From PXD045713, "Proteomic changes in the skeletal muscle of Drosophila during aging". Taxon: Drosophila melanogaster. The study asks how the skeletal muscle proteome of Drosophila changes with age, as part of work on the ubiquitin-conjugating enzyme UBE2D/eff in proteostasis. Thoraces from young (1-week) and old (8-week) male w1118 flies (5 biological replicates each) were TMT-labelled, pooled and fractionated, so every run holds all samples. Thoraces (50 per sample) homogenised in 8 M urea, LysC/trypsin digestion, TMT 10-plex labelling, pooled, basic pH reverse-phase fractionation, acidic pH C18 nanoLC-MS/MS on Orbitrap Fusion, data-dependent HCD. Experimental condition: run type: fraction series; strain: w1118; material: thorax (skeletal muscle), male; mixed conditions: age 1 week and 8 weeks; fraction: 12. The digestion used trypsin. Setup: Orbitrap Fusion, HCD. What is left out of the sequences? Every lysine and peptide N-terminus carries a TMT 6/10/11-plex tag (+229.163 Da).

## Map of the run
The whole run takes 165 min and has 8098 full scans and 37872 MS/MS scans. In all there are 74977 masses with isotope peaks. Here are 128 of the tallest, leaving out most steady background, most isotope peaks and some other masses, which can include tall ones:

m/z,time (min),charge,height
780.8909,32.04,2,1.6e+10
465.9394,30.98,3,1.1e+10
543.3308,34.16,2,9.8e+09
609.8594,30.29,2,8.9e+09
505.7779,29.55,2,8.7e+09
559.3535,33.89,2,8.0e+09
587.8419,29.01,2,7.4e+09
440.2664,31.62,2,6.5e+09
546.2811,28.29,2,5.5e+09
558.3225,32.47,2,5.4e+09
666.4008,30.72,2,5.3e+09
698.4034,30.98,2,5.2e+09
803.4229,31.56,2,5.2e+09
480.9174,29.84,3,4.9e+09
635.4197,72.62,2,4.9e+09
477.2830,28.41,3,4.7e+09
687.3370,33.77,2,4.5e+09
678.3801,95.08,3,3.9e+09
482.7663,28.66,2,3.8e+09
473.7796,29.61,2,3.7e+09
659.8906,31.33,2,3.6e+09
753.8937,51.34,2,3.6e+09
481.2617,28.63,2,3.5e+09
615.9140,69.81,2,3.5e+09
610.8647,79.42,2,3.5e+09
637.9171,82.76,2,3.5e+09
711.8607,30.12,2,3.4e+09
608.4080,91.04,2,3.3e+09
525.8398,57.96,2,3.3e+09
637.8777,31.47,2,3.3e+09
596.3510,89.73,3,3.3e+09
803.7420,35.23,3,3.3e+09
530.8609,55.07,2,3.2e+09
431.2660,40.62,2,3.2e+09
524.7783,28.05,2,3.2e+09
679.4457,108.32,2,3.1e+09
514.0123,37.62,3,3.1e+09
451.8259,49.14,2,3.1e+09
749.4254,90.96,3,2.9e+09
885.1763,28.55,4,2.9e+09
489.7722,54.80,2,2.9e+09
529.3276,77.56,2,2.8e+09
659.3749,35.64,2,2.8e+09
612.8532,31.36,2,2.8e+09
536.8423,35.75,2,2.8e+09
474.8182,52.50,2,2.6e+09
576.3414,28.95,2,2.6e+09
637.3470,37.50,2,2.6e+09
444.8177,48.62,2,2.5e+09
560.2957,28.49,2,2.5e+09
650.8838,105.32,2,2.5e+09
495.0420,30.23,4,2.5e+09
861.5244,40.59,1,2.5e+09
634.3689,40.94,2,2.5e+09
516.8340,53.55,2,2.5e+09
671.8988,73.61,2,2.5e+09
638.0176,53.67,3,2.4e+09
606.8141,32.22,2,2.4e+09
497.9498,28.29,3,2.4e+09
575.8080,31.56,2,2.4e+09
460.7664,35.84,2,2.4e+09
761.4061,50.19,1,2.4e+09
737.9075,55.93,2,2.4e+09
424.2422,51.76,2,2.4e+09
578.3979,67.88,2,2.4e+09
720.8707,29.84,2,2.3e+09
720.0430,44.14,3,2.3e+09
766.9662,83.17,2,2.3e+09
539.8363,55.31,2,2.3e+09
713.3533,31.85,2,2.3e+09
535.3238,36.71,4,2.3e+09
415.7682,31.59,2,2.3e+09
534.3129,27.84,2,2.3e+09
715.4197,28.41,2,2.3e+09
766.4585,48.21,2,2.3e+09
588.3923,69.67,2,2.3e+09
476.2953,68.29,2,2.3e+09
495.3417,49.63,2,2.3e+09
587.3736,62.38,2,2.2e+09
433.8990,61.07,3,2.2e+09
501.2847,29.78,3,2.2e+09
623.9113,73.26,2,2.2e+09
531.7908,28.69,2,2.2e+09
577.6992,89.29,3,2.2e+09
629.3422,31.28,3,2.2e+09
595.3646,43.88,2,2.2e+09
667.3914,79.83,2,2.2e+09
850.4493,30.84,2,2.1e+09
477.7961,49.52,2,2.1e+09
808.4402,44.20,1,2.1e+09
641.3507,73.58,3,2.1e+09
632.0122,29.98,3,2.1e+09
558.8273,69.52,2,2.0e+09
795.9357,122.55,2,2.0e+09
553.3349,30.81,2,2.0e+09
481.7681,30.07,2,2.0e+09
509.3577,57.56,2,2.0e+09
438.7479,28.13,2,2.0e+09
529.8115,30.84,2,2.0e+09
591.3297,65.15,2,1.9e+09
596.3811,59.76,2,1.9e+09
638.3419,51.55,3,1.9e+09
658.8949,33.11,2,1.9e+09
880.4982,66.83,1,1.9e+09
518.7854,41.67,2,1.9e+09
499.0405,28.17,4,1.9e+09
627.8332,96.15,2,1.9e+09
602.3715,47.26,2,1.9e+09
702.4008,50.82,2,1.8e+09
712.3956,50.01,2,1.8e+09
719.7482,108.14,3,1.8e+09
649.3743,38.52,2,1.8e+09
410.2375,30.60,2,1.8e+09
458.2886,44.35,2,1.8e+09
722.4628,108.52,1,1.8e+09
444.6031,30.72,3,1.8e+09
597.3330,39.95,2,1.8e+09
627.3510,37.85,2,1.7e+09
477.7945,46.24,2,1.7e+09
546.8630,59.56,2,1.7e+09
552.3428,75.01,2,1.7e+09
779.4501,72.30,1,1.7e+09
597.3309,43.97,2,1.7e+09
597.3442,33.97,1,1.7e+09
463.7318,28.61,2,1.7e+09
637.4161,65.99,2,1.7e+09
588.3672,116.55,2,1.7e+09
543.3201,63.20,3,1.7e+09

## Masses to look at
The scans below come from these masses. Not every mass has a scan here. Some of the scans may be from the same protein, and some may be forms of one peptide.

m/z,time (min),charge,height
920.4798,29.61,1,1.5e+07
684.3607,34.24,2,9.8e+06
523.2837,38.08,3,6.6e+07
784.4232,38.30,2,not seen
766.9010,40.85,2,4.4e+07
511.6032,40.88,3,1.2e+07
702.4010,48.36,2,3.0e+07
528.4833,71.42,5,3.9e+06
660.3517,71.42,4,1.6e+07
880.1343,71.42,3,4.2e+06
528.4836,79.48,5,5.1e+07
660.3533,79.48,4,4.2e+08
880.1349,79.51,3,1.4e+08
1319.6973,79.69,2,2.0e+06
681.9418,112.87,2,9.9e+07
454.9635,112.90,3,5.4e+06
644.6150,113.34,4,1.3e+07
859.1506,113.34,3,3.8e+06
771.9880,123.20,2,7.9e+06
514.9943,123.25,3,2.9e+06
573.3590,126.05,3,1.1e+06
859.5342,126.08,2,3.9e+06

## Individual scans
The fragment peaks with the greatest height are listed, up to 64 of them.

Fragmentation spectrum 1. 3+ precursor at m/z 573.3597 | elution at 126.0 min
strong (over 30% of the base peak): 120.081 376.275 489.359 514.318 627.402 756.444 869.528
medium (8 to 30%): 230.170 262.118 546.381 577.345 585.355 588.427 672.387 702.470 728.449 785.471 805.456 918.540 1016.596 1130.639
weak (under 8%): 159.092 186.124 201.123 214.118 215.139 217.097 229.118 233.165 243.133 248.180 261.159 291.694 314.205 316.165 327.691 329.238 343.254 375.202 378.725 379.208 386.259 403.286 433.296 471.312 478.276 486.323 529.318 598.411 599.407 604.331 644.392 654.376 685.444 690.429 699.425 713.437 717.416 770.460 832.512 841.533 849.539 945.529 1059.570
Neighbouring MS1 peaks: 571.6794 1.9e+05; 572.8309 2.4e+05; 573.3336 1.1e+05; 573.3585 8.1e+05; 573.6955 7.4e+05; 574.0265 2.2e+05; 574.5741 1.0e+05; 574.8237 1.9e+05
Candidates:
1. VGQIELFNVLK | 99%
Protein: TBC1 domain family member whacked (wkd, Q9VGL8)
Identified fragments: {"y1": 376.275, "y2": 489.359, "y3": 588.427, "y4": 702.470, "y5": 849.539, "b1": 329.238, "b2": 386.259, "b3": 514.318, "b4": 627.402, "b5": 756.444, "b6": 869.528, "b7": 1016.596, "b8": 1130.639, "y4-NH3": 685.444, "y5-NH3": 832.512, "a3": 486.323, "a4": 599.407, "a5": 728.449, "a6": 841.533, "internal-NV-CO": 186.124, "internal-NV": 214.118, "internal-IE-CO": 215.139, "internal-LF-CO": 233.165, "internal-IE": 243.133, "internal-LF": 261.159, "internal-FN": 262.118, "internal-LFN": 375.202, "imm F": 120.081, "tag ion": 230.170}
Likely interfering peptide: VSMGIIDNIIGK (3+), giving y2 433.296, y3 546.381, b4 604.331, b5 717.416, b7 945.529, b8 1059.570

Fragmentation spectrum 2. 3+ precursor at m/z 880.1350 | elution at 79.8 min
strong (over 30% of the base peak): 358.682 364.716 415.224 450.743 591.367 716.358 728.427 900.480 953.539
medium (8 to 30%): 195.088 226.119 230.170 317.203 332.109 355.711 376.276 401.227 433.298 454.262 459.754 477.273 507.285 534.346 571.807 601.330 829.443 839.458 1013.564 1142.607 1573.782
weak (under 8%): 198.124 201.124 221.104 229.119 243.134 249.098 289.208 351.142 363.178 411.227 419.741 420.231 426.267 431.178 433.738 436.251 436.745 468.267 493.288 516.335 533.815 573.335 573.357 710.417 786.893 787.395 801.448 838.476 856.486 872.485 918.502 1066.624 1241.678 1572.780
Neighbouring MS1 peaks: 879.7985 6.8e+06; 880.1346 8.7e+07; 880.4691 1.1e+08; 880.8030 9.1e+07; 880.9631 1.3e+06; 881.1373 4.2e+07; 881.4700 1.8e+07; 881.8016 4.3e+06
Candidates:
1. SHFDLAIEVTDDLPQHGTGK | 99%
Protein: GM14349p (anon-WO0153538.36, Q9VAC1)
Identified fragments: {"y1": 376.276, "y2": 433.298, "y3": 534.346, "y4": 591.367, "y5": 728.427, "y5++": 364.716, "y6": 856.486, "y7": 953.539, "y7++": 477.273, "y8": 1066.624, "y8++": 533.815, "b1": 317.203, "b2": 454.262, "b3": 601.330, "b4": 716.358, "b4++": 358.682, "b5": 829.443, "b5++": 415.224, "b6": 900.480, "b6++": 450.743, "b7": 1013.564, "b7++": 507.285, "b8": 1142.607, "b8++": 571.807, "b9": 1241.678, "b12": 1572.780, "b12++": 786.893, "y3-H2O": 516.335, "y4-H2O": 573.357, "y5-H2O": 710.417, "y5-H2O++": 355.711, "y6-H2O": 838.476, "y6-NH3": 839.458, "y6-H2O++": 419.741, "y6-NH3++": 420.231, "y7-H2O++": 468.267, "b2-H2O": 436.251, "a1": 289.208, "a2": 426.267, "a3": 573.335, "a5": 801.448, "a6": 872.485, "internal-HG": 195.088, "internal-PQ-CO": 198.124, "internal-VT": 201.124, "internal-PQ": 226.119, "internal-DL": 229.119, "internal-IE": 243.134, "internal-TDD": 332.109, "internal-PQH": 363.178, "internal-VTDD": 431.178, "tag ion": 230.170, "b12++ 13C": 787.395, "b12 13C": 1573.782}

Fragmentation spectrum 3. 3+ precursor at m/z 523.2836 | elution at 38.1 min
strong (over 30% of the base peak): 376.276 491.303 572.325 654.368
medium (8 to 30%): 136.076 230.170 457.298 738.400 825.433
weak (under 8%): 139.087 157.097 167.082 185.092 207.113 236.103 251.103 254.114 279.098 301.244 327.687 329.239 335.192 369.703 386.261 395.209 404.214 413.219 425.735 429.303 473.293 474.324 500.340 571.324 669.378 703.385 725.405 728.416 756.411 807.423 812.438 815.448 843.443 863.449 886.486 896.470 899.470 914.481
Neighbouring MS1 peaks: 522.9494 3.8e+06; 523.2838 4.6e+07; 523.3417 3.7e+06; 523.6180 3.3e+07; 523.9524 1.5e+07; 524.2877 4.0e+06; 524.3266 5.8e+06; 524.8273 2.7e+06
Candidates:
1. VGADPSSAYDK | 99%
Protein: LD12946p (MSBP, Q9VXM4)
Identified fragments: {"y1": 376.276, "y2": 491.303, "y3": 654.368, "y3++": 327.687, "y4": 725.405, "y5": 812.438, "y6": 899.470, "b1": 329.239, "b2": 386.261, "b3": 457.298, "b4": 572.325, "b5": 669.378, "b6": 756.411, "b7": 843.443, "b8": 914.481, "y2-H2O": 473.293, "b6-H2O": 738.400, "b7-H2O": 825.433, "b8-H2O": 896.470, "a1": 301.244, "a3": 429.303, "a6": 728.416, "a7": 815.448, "a8": 886.486, "internal-PS-CO": 157.097, "internal-PS-H2O": 167.082, "internal-PS": 185.092, "internal-YD-CO": 251.103, "internal-YD": 279.098, "imm Y": 136.076, "tag ion": 230.170}

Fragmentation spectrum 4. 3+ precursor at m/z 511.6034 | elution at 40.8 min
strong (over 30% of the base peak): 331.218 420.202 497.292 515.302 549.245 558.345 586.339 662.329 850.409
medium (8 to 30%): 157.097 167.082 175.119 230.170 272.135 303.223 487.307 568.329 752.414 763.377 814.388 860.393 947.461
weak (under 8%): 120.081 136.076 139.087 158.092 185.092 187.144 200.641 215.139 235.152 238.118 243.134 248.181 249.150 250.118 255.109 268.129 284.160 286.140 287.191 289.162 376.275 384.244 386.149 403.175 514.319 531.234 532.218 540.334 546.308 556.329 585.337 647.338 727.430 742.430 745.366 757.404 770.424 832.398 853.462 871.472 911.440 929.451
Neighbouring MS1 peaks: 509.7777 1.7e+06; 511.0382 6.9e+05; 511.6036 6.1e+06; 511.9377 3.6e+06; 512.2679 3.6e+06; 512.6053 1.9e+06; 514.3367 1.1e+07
Candidates:
1. TPSAPSTLEMNR | 99%
Protein: Innexin inx3 (Inx3, Q9VAS7)
Identified fragments: {"y1": 175.119, "y2": 289.162, "y3": 420.202, "y4": 549.245, "y5": 662.329, "y6": 763.377, "y7": 850.409, "y8": 947.461, "b1": 331.218, "b3": 515.302, "b4": 586.339, "b6": 770.424, "b7": 871.472, "y1-NH3": 158.092, "y2-NH3": 272.135, "y3-NH3": 403.175, "y4-H2O": 531.234, "y4-NH3": 532.218, "y6-H2O": 745.366, "y7-H2O": 832.398, "y8-H2O": 929.451, "b3-H2O": 497.292, "b4-H2O": 568.329, "b6-H2O": 752.414, "b7-H2O": 853.462, "a1": 303.223, "a3": 487.307, "a4": 558.345, "a6": 742.430, "internal-PS-CO": 157.097, "internal-PS-H2O": 167.082, "internal-PS": 185.092, "internal-TL-CO": 187.144, "internal-TL": 215.139, "internal-LE": 243.134, "internal-PST-H2O": 268.129, "internal-PST": 286.140, "tag ion": 230.170}

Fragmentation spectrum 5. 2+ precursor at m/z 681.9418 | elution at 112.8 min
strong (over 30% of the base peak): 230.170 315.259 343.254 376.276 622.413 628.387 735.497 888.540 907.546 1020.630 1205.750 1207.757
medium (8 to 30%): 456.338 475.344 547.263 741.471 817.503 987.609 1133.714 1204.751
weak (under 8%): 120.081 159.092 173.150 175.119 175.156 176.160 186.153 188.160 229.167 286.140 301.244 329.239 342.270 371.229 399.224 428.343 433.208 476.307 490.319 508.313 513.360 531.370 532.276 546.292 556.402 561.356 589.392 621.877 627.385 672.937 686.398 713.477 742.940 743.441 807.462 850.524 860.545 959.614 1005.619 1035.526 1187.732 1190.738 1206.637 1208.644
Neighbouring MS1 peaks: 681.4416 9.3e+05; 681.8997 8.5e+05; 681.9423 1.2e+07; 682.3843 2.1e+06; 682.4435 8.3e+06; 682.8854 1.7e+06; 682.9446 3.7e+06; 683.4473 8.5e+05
Candidates:
1. IIGDIFVK | 99%
Protein: GMP synthase (glutamine-hydrolyzing) (bur, Q8WSN4)
Identified fragments: {"y1": 376.276, "y2": 475.344, "y3": 622.413, "y4": 735.497, "y5": 850.524, "y6": 907.546, "y7": 1020.630, "b1": 343.254, "b2": 456.338, "b3": 513.360, "b4": 628.387, "b5": 741.471, "b6": 888.540, "b7": 987.609, "a1": 315.259, "a2": 428.343, "a5": 713.477, "a6": 860.545, "a7": 959.614, "prec-H2O++": 672.937, "internal-IGD": 286.140, "internal-IGDI": 399.224, "internal-GDIF": 433.208, "imm F": 120.081, "tag ion": 230.170}

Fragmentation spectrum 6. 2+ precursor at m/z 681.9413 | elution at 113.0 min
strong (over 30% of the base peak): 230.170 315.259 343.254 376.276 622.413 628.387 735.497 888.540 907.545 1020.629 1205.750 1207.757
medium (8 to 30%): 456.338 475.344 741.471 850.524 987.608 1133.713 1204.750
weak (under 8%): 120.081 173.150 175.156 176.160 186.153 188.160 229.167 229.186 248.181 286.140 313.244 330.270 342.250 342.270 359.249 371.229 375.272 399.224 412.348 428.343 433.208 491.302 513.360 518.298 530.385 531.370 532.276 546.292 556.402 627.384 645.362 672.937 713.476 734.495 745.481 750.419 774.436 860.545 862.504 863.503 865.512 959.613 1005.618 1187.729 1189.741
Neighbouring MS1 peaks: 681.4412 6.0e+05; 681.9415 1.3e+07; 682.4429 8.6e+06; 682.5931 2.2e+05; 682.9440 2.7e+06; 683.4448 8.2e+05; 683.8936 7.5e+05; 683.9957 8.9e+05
The same precursor as scan 5 and at about the same time. The peaks in common include scan 5's b7, y1, y2, y3, y4, y5, y6 and y7.
Candidates:
1. IIGDIFVK | 99%
Protein: GMP synthase (glutamine-hydrolyzing) (bur, Q8WSN4)
Identified fragments: {"y1": 376.276, "y2": 475.344, "y3": 622.413, "y4": 735.497, "y5": 850.524, "y6": 907.545, "y7": 1020.629, "b1": 343.254, "b2": 456.338, "b3": 513.360, "b4": 628.387, "b5": 741.471, "b6": 888.540, "b7": 987.608, "y1-NH3": 359.249, "a1": 315.259, "a2": 428.343, "a5": 713.476, "a6": 860.545, "a7": 959.613, "prec-H2O++": 672.937, "internal-IGD": 286.140, "internal-IGDI": 399.224, "internal-GDIF": 433.208, "imm F": 120.081, "tag ion": 230.170}

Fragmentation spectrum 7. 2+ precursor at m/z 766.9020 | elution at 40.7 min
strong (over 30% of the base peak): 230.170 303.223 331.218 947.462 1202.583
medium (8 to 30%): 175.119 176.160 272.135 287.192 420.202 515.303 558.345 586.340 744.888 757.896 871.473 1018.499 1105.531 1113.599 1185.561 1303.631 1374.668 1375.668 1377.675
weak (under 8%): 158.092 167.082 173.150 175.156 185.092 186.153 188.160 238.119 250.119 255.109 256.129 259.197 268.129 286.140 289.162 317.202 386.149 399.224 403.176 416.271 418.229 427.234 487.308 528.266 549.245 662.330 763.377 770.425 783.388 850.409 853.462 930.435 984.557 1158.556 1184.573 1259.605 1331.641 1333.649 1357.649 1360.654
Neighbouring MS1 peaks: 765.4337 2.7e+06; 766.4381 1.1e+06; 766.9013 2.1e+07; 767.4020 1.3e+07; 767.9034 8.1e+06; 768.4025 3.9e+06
The same neutral mass as scan 4, at another charge and at about the same time. Recurring here: that scan's y1, y2, y3, y4, y5, y6, y7 and y8.
Candidates:
1. TPSAPSTLEMNR | 99%
Protein: Innexin inx3 (Inx3, Q9VAS7)
Identified fragments: {"y1": 175.119, "y2": 289.162, "y3": 420.202, "y4": 549.245, "y5": 662.330, "y6": 763.377, "y7": 850.409, "y8": 947.462, "y9": 1018.499, "y10": 1105.531, "y11": 1202.583, "b1": 331.218, "b3": 515.303, "b4": 586.340, "b6": 770.425, "b7": 871.473, "b8": 984.557, "b9": 1113.599, "y1-NH3": 158.092, "y2-NH3": 272.135, "y3-NH3": 403.176, "y8-NH3": 930.435, "y11-H2O": 1184.573, "y11-NH3": 1185.561, "b7-H2O": 853.462, "a1": 303.223, "a3": 487.308, "a4": 558.345, "prec-H2O++": 757.896, "internal-PS-H2O": 167.082, "internal-PS": 185.092, "internal-PSA-H2O": 238.119, "internal-PSA": 256.129, "internal-PST-H2O": 268.129, "internal-PST": 286.140, "internal-PSTL": 399.224, "internal-PSTLE": 528.266, "tag ion": 230.170}

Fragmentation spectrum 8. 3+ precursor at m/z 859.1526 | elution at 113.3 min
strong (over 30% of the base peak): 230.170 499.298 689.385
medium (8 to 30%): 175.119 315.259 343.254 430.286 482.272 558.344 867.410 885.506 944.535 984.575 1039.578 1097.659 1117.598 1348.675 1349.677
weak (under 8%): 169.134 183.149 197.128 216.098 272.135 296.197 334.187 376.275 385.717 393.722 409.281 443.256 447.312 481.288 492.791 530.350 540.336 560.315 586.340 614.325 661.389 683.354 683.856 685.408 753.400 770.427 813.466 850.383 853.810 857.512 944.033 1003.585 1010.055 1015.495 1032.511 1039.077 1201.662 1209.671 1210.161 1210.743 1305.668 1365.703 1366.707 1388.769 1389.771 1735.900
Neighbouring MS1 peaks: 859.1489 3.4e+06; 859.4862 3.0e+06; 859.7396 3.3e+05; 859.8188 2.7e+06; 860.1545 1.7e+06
Candidates:
1. ISQMPVVLIPVHFDRDPINR | 99%
Protein: GMP synthase (glutamine-hydrolyzing) (bur, Q8WSN4)
Identified fragments: {"y1": 175.119, "y4": 499.298, "y5": 614.325, "y6": 770.427, "y6++": 385.717, "y11": 1365.703, "y11++": 683.354, "y16++": 944.033, "b1": 343.254, "b2": 430.286, "b3": 558.344, "b4": 689.385, "b6": 885.506, "b7": 984.575, "b8": 1097.659, "b9": 1210.743, "b16++": 1039.077, "y2-NH3": 272.135, "y4-H2O": 481.288, "y4-NH3": 482.272, "y6-NH3": 753.400, "y8-NH3": 1015.495, "y11-NH3": 1348.675, "b3-H2O": 540.336, "a1": 315.259, "a3": 530.350, "a4": 661.389, "a6": 857.512, "internal-PV-CO": 169.134, "internal-PV": 197.128, "internal-SQ": 216.098, "internal-PVV": 296.197, "internal-PVH": 334.187, "internal-PVVL": 409.281, "tag ion": 230.170, "y11++ 13C": 683.856, "y16++ 13C": 944.535, "y11-NH3 13C": 1349.677, "y11 13C": 1366.707}

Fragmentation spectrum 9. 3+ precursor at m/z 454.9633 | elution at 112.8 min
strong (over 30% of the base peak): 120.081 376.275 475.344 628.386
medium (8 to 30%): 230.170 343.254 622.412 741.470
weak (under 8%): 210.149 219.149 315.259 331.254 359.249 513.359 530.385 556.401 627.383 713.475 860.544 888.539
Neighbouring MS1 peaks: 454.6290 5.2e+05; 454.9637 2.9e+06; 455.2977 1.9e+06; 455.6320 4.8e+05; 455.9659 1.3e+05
Same neutral mass as scan 6, at another charge and at about the same time. The peaks in common include scan 6's b1, b3, b4, b5, b6, y1, y2 and y3.
Candidates:
1. IIGDIFVK | 99%
Protein: GMP synthase (glutamine-hydrolyzing) (bur, Q8WSN4)
Identified fragments: {"y1": 376.275, "y2": 475.344, "y3": 622.412, "b1": 343.254, "b3": 513.359, "b4": 628.386, "b5": 741.470, "b6": 888.539, "y1-NH3": 359.249, "a1": 315.259, "a5": 713.475, "a6": 860.544, "imm F": 120.081, "tag ion": 230.170}

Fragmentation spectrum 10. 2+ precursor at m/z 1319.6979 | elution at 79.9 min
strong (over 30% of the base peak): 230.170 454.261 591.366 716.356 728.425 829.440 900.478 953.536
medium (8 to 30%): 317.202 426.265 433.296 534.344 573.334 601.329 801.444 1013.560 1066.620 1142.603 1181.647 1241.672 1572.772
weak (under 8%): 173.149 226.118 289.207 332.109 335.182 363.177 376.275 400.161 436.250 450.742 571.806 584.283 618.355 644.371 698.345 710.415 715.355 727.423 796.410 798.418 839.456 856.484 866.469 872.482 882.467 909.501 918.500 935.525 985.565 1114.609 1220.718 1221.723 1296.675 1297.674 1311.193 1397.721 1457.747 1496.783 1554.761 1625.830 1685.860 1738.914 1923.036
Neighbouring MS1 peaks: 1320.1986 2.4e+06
The same neutral mass as scan 2, at another charge and at about the same time. The peaks in common include scan 2's y1, y2, y3, y4, y5, y6, y7 and y8.
Candidates:
1. SHFDLAIEVTDDLPQHGTGK | 99%
Protein: GM14349p (anon-WO0153538.36, Q9VAC1)
Identified fragments: {"y1": 376.275, "y2": 433.296, "y3": 534.344, "y4": 591.366, "y5": 728.425, "y6": 856.484, "y7": 953.536, "y8": 1066.620, "y9": 1181.647, "y10": 1296.675, "y11": 1397.721, "y12": 1496.783, "y13": 1625.830, "y14": 1738.914, "y16": 1923.036, "b1": 317.202, "b2": 454.261, "b3": 601.329, "b4": 716.356, "b5": 829.440, "b6": 900.478, "b7": 1013.560, "b8": 1142.603, "b9": 1241.672, "b11": 1457.747, "b12": 1572.772, "b13": 1685.860, "y5-H2O": 710.415, "y6-NH3": 839.456, "y7-H2O": 935.525, "b2-H2O": 436.250, "b4-H2O": 698.345, "b6-H2O": 882.467, "b12-H2O": 1554.761, "a1": 289.207, "a2": 426.265, "a3": 573.334, "a5": 801.444, "a6": 872.482, "a7": 985.565, "a8": 1114.609, "prec-NH3++": 1311.193, "internal-PQ": 226.118, "internal-TDD": 332.109, "internal-PQH": 363.177, "internal-HFD": 400.161, "tag ion": 230.170, "y10 13C": 1297.674}

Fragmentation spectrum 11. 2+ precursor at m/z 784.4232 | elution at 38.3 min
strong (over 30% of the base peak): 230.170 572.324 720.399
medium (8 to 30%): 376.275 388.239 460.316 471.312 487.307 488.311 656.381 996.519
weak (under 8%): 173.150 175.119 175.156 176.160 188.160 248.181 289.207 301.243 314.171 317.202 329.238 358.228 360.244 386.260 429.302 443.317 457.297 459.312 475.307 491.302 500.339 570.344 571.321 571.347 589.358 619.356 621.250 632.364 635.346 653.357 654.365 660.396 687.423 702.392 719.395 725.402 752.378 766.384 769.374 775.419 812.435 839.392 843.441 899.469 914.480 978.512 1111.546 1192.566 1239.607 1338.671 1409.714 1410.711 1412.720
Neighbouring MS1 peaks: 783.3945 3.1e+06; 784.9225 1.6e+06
Same neutral mass as scan 3, at another charge and at about the same time. Shared peaks include that scan's b7, b8, y1, y2, y3, y4, y5 and y6.
Candidates:
1. VGADPSSAYDK | 99%
Protein: LD12946p (MSBP, Q9VXM4)
Identified fragments: {"y1": 376.275, "y2": 491.302, "y3": 654.365, "y4": 725.402, "y5": 812.435, "y6": 899.469, "y7": 996.519, "y8": 1111.546, "y10": 1239.607, "b1": 329.238, "b2": 386.260, "b3": 457.297, "b4": 572.324, "b7": 843.441, "b8": 914.480, "b10": 1192.566, "y7-H2O": 978.512, "a1": 301.243, "a3": 429.302, "prec-H2O++": 775.419, "internal-PSSAYD": 621.250, "tag ion": 230.170}

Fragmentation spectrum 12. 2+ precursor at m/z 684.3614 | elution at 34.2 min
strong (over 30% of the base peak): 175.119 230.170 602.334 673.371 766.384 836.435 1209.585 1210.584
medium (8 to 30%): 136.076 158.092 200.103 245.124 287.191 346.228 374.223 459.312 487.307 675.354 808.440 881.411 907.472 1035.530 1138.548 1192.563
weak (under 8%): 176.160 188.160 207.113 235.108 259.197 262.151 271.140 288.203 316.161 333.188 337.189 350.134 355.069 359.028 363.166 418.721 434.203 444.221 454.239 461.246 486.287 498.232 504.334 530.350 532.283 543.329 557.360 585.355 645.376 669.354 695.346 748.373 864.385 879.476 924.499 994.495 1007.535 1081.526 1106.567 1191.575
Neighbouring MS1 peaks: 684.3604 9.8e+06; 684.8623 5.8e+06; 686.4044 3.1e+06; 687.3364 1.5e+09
Candidates:
1. GSIDAYAQASR | 99%
Protein: IP06110p (Q4QQ02)
Identified fragments: {"y1": 175.119, "y2": 262.151, "y3": 333.188, "y4": 461.246, "y5": 532.283, "y6": 695.346, "y7": 766.384, "y8": 881.411, "y9": 994.495, "y10": 1081.526, "b1": 287.191, "b2": 374.223, "b3": 487.307, "b4": 602.334, "b5": 673.371, "b6": 836.435, "b7": 907.472, "b8": 1035.530, "b9": 1106.567, "y1-NH3": 158.092, "y2-NH3": 245.124, "y3-NH3": 316.161, "y4-NH3": 444.221, "y7-H2O": 748.373, "y8-NH3": 864.385, "a1": 259.197, "a2": 346.228, "a3": 459.312, "a5": 645.376, "a6": 808.440, "a7": 879.476, "a8": 1007.535, "prec-H2O++": 675.354, "internal-AQ": 200.103, "internal-AY-CO": 207.113, "internal-AY": 235.108, "internal-AQA": 271.140, "internal-DAY": 350.134, "internal-YAQ": 363.166, "internal-AYAQ": 434.203, "imm Y": 136.076, "tag ion": 230.170}

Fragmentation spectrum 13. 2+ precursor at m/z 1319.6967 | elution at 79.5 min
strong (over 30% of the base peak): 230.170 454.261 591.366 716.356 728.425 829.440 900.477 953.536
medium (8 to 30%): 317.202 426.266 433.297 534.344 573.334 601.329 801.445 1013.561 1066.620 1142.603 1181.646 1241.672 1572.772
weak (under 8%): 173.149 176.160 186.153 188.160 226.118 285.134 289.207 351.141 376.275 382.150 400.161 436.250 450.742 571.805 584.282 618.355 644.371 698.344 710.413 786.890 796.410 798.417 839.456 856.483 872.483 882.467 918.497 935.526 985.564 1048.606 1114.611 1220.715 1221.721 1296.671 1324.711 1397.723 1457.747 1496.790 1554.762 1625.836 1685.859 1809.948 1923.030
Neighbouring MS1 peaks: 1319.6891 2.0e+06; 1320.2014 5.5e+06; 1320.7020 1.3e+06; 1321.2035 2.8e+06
The same precursor as scan 10 and at about the same time. The peaks in common include that scan's y7, y8, y9, y10, y11, y12, y13 and y16.
Candidates:
1. SHFDLAIEVTDDLPQHGTGK | 99%
Protein: GM14349p (anon-WO0153538.36, Q9VAC1)
Identified fragments: {"y1": 376.275, "y2": 433.297, "y3": 534.344, "y4": 591.366, "y5": 728.425, "y6": 856.483, "y7": 953.536, "y8": 1066.620, "y9": 1181.646, "y10": 1296.671, "y11": 1397.723, "y12": 1496.790, "y13": 1625.836, "y15": 1809.948, "y16": 1923.030, "b1": 317.202, "b2": 454.261, "b3": 601.329, "b4": 716.356, "b5": 829.440, "b6": 900.477, "b7": 1013.561, "b8": 1142.603, "b9": 1241.672, "b11": 1457.747, "b12": 1572.772, "b12++": 786.890, "b13": 1685.859, "y5-H2O": 710.413, "y6-NH3": 839.456, "y7-H2O": 935.526, "y8-H2O": 1048.606, "b2-H2O": 436.250, "b4-H2O": 698.344, "b6-H2O": 882.467, "b10-H2O": 1324.711, "b12-H2O": 1554.762, "a1": 289.207, "a2": 426.266, "a3": 573.334, "a5": 801.445, "a6": 872.483, "a7": 985.564, "a8": 1114.611, "internal-PQ": 226.118, "internal-HF": 285.134, "internal-HFD": 400.161, "tag ion": 230.170}

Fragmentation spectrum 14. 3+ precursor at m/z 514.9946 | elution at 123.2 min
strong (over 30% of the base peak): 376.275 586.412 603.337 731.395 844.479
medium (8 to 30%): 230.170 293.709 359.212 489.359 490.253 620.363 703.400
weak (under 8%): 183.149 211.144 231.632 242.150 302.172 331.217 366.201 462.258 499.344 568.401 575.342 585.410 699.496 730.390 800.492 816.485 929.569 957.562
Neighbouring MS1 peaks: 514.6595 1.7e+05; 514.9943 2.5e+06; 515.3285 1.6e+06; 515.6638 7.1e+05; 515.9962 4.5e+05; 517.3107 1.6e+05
Candidates:
1. EMLQLLPLK | 99%
Protein: KIF-binding protein (CG14043, Q9VMX1)
Identified fragments: {"y1": 376.275, "y2": 489.359, "y3": 586.412, "y3++": 293.709, "y4": 699.496, "b1": 359.212, "b2": 490.253, "b3": 603.337, "b4": 731.395, "b5": 844.479, "b6": 957.562, "y3-H2O": 568.401, "a1": 331.217, "a2": 462.258, "a3": 575.342, "a4": 703.400, "a5": 816.485, "a6": 929.569, "internal-LP-CO": 183.149, "internal-LP": 211.144, "internal-LQ": 242.150, "tag ion": 230.170}

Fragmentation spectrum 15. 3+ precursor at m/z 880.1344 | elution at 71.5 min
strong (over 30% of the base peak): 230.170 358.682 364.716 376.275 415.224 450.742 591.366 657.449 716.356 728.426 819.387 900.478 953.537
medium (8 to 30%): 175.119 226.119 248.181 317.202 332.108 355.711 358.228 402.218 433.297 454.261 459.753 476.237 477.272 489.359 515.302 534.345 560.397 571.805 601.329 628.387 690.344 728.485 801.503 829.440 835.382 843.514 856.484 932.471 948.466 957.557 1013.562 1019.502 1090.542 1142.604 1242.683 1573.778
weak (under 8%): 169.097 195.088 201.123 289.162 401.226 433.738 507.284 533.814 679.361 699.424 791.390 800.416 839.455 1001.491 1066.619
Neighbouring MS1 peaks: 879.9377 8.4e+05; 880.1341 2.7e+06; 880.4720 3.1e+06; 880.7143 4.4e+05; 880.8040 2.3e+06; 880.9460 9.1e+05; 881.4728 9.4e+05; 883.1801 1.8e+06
Same neutral mass as scan 10, at another charge, but 8 min earlier. Recurring here: that scan's y1, y2, y3, y4, y5, y6, y7 and y8.
Candidates:
1. SHFDLAIEVTDDLPQHGTGK | 99%
Protein: GM14349p (anon-WO0153538.36, Q9VAC1)
Identified fragments: {"y1": 376.275, "y2": 433.297, "y3": 534.345, "y4": 591.366, "y5": 728.426, "y5++": 364.716, "y6": 856.484, "y7": 953.537, "y7++": 477.272, "y8": 1066.619, "y8++": 533.814, "b1": 317.202, "b2": 454.261, "b3": 601.329, "b4": 716.356, "b4++": 358.682, "b5": 829.440, "b5++": 415.224, "b6": 900.478, "b6++": 450.742, "b7": 1013.562, "b7++": 507.284, "b8": 1142.604, "b8++": 571.805, "y5-H2O++": 355.711, "y6-NH3": 839.455, "internal-HG": 195.088, "internal-VT": 201.123, "internal-PQ": 226.119, "internal-TDD": 332.108, "tag ion": 230.170}

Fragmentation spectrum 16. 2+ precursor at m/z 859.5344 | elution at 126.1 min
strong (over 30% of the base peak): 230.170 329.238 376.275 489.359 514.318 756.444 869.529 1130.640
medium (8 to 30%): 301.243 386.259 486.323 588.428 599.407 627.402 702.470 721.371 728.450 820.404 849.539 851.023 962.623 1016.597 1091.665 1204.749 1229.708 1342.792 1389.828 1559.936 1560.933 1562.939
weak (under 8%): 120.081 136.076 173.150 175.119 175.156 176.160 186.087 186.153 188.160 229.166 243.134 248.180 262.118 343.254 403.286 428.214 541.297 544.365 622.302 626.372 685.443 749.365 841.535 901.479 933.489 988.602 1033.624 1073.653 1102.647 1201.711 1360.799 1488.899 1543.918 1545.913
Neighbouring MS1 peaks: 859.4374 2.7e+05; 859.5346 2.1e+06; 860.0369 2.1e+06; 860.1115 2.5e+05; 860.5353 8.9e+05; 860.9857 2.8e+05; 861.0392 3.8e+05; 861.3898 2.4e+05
The same neutral mass as scan 1, in a different charge state and at about the same time. The peaks in common include that scan's b6, b7, b8, y1, y2, y3, y4 and y5.
Candidates:
1. VGQIELFNVLK | 99%
Protein: TBC1 domain family member whacked (wkd, Q9VGL8)
Identified fragments: {"y1": 376.275, "y2": 489.359, "y3": 588.428, "y4": 702.470, "y5": 849.539, "y6": 962.623, "y7": 1091.665, "y8": 1204.749, "y10": 1389.828, "b1": 329.238, "b2": 386.259, "b3": 514.318, "b4": 627.402, "b5": 756.444, "b6": 869.529, "b7": 1016.597, "b8": 1130.640, "b9": 1229.708, "b10": 1342.792, "y4-NH3": 685.443, "y7-H2O": 1073.653, "a1": 301.243, "a3": 486.323, "a4": 599.407, "a5": 728.450, "a6": 841.535, "a7": 988.602, "a8": 1102.647, "a9": 1201.711, "prec-NH3++": 851.023, "internal-GQ": 186.087, "internal-IE": 243.134, "internal-FN": 262.118, "internal-GQIE": 428.214, "imm F": 120.081, "tag ion": 230.170}

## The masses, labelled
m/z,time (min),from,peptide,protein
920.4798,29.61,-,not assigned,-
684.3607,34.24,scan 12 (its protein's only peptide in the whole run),GSIDAYAQASR,IP06110p (Q4QQ02) (rests on one peptide)
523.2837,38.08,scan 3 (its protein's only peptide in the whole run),VGADPSSAYDK,MSBP (rests on one peptide)
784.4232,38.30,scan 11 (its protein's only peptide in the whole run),VGADPSSAYDK,MSBP (rests on one peptide)
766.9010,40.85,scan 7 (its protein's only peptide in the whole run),TPSAPSTLEMNR,Inx3 (rests on one peptide)
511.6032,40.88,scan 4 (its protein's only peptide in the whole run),TPSAPSTLEMNR,Inx3 (rests on one peptide)
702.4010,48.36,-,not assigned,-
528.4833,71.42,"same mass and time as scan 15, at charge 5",SHFDLAIEVTDDLPQHGTGK,GM14349p (Q9VAC1)
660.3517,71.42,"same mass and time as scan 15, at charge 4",SHFDLAIEVTDDLPQHGTGK,GM14349p (Q9VAC1)
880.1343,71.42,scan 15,SHFDLAIEVTDDLPQHGTGK,GM14349p (Q9VAC1)
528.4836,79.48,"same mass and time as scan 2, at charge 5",SHFDLAIEVTDDLPQHGTGK,GM14349p (Q9VAC1)
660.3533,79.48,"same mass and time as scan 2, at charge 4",SHFDLAIEVTDDLPQHGTGK,GM14349p (Q9VAC1)
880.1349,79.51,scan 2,SHFDLAIEVTDDLPQHGTGK,GM14349p (Q9VAC1)
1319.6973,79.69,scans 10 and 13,SHFDLAIEVTDDLPQHGTGK,GM14349p (Q9VAC1)
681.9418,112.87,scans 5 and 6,IIGDIFVK,bur
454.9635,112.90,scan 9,IIGDIFVK,bur
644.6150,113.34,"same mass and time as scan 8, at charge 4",ISQMPVVLIPVHFDRDPINR,bur
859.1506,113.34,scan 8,ISQMPVVLIPVHFDRDPINR,bur
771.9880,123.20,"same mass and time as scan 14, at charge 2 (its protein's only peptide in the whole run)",EMLQLLPLK,CG14043 (rests on one peptide)
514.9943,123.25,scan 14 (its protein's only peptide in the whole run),EMLQLLPLK,CG14043 (rests on one peptide)
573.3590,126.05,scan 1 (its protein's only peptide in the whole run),VGQIELFNVLK,wkd (rests on one peptide)
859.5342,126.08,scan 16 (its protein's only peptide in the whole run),VGQIELFNVLK,wkd (rests on one peptide)

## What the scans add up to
- Scans 5, 6, 8 and 9: 2 peptides of GMP synthase (glutamine-hydrolyzing) (bur, Q8WSN4). These scans cover residues 328-335 and 615-634 of its 720 residues.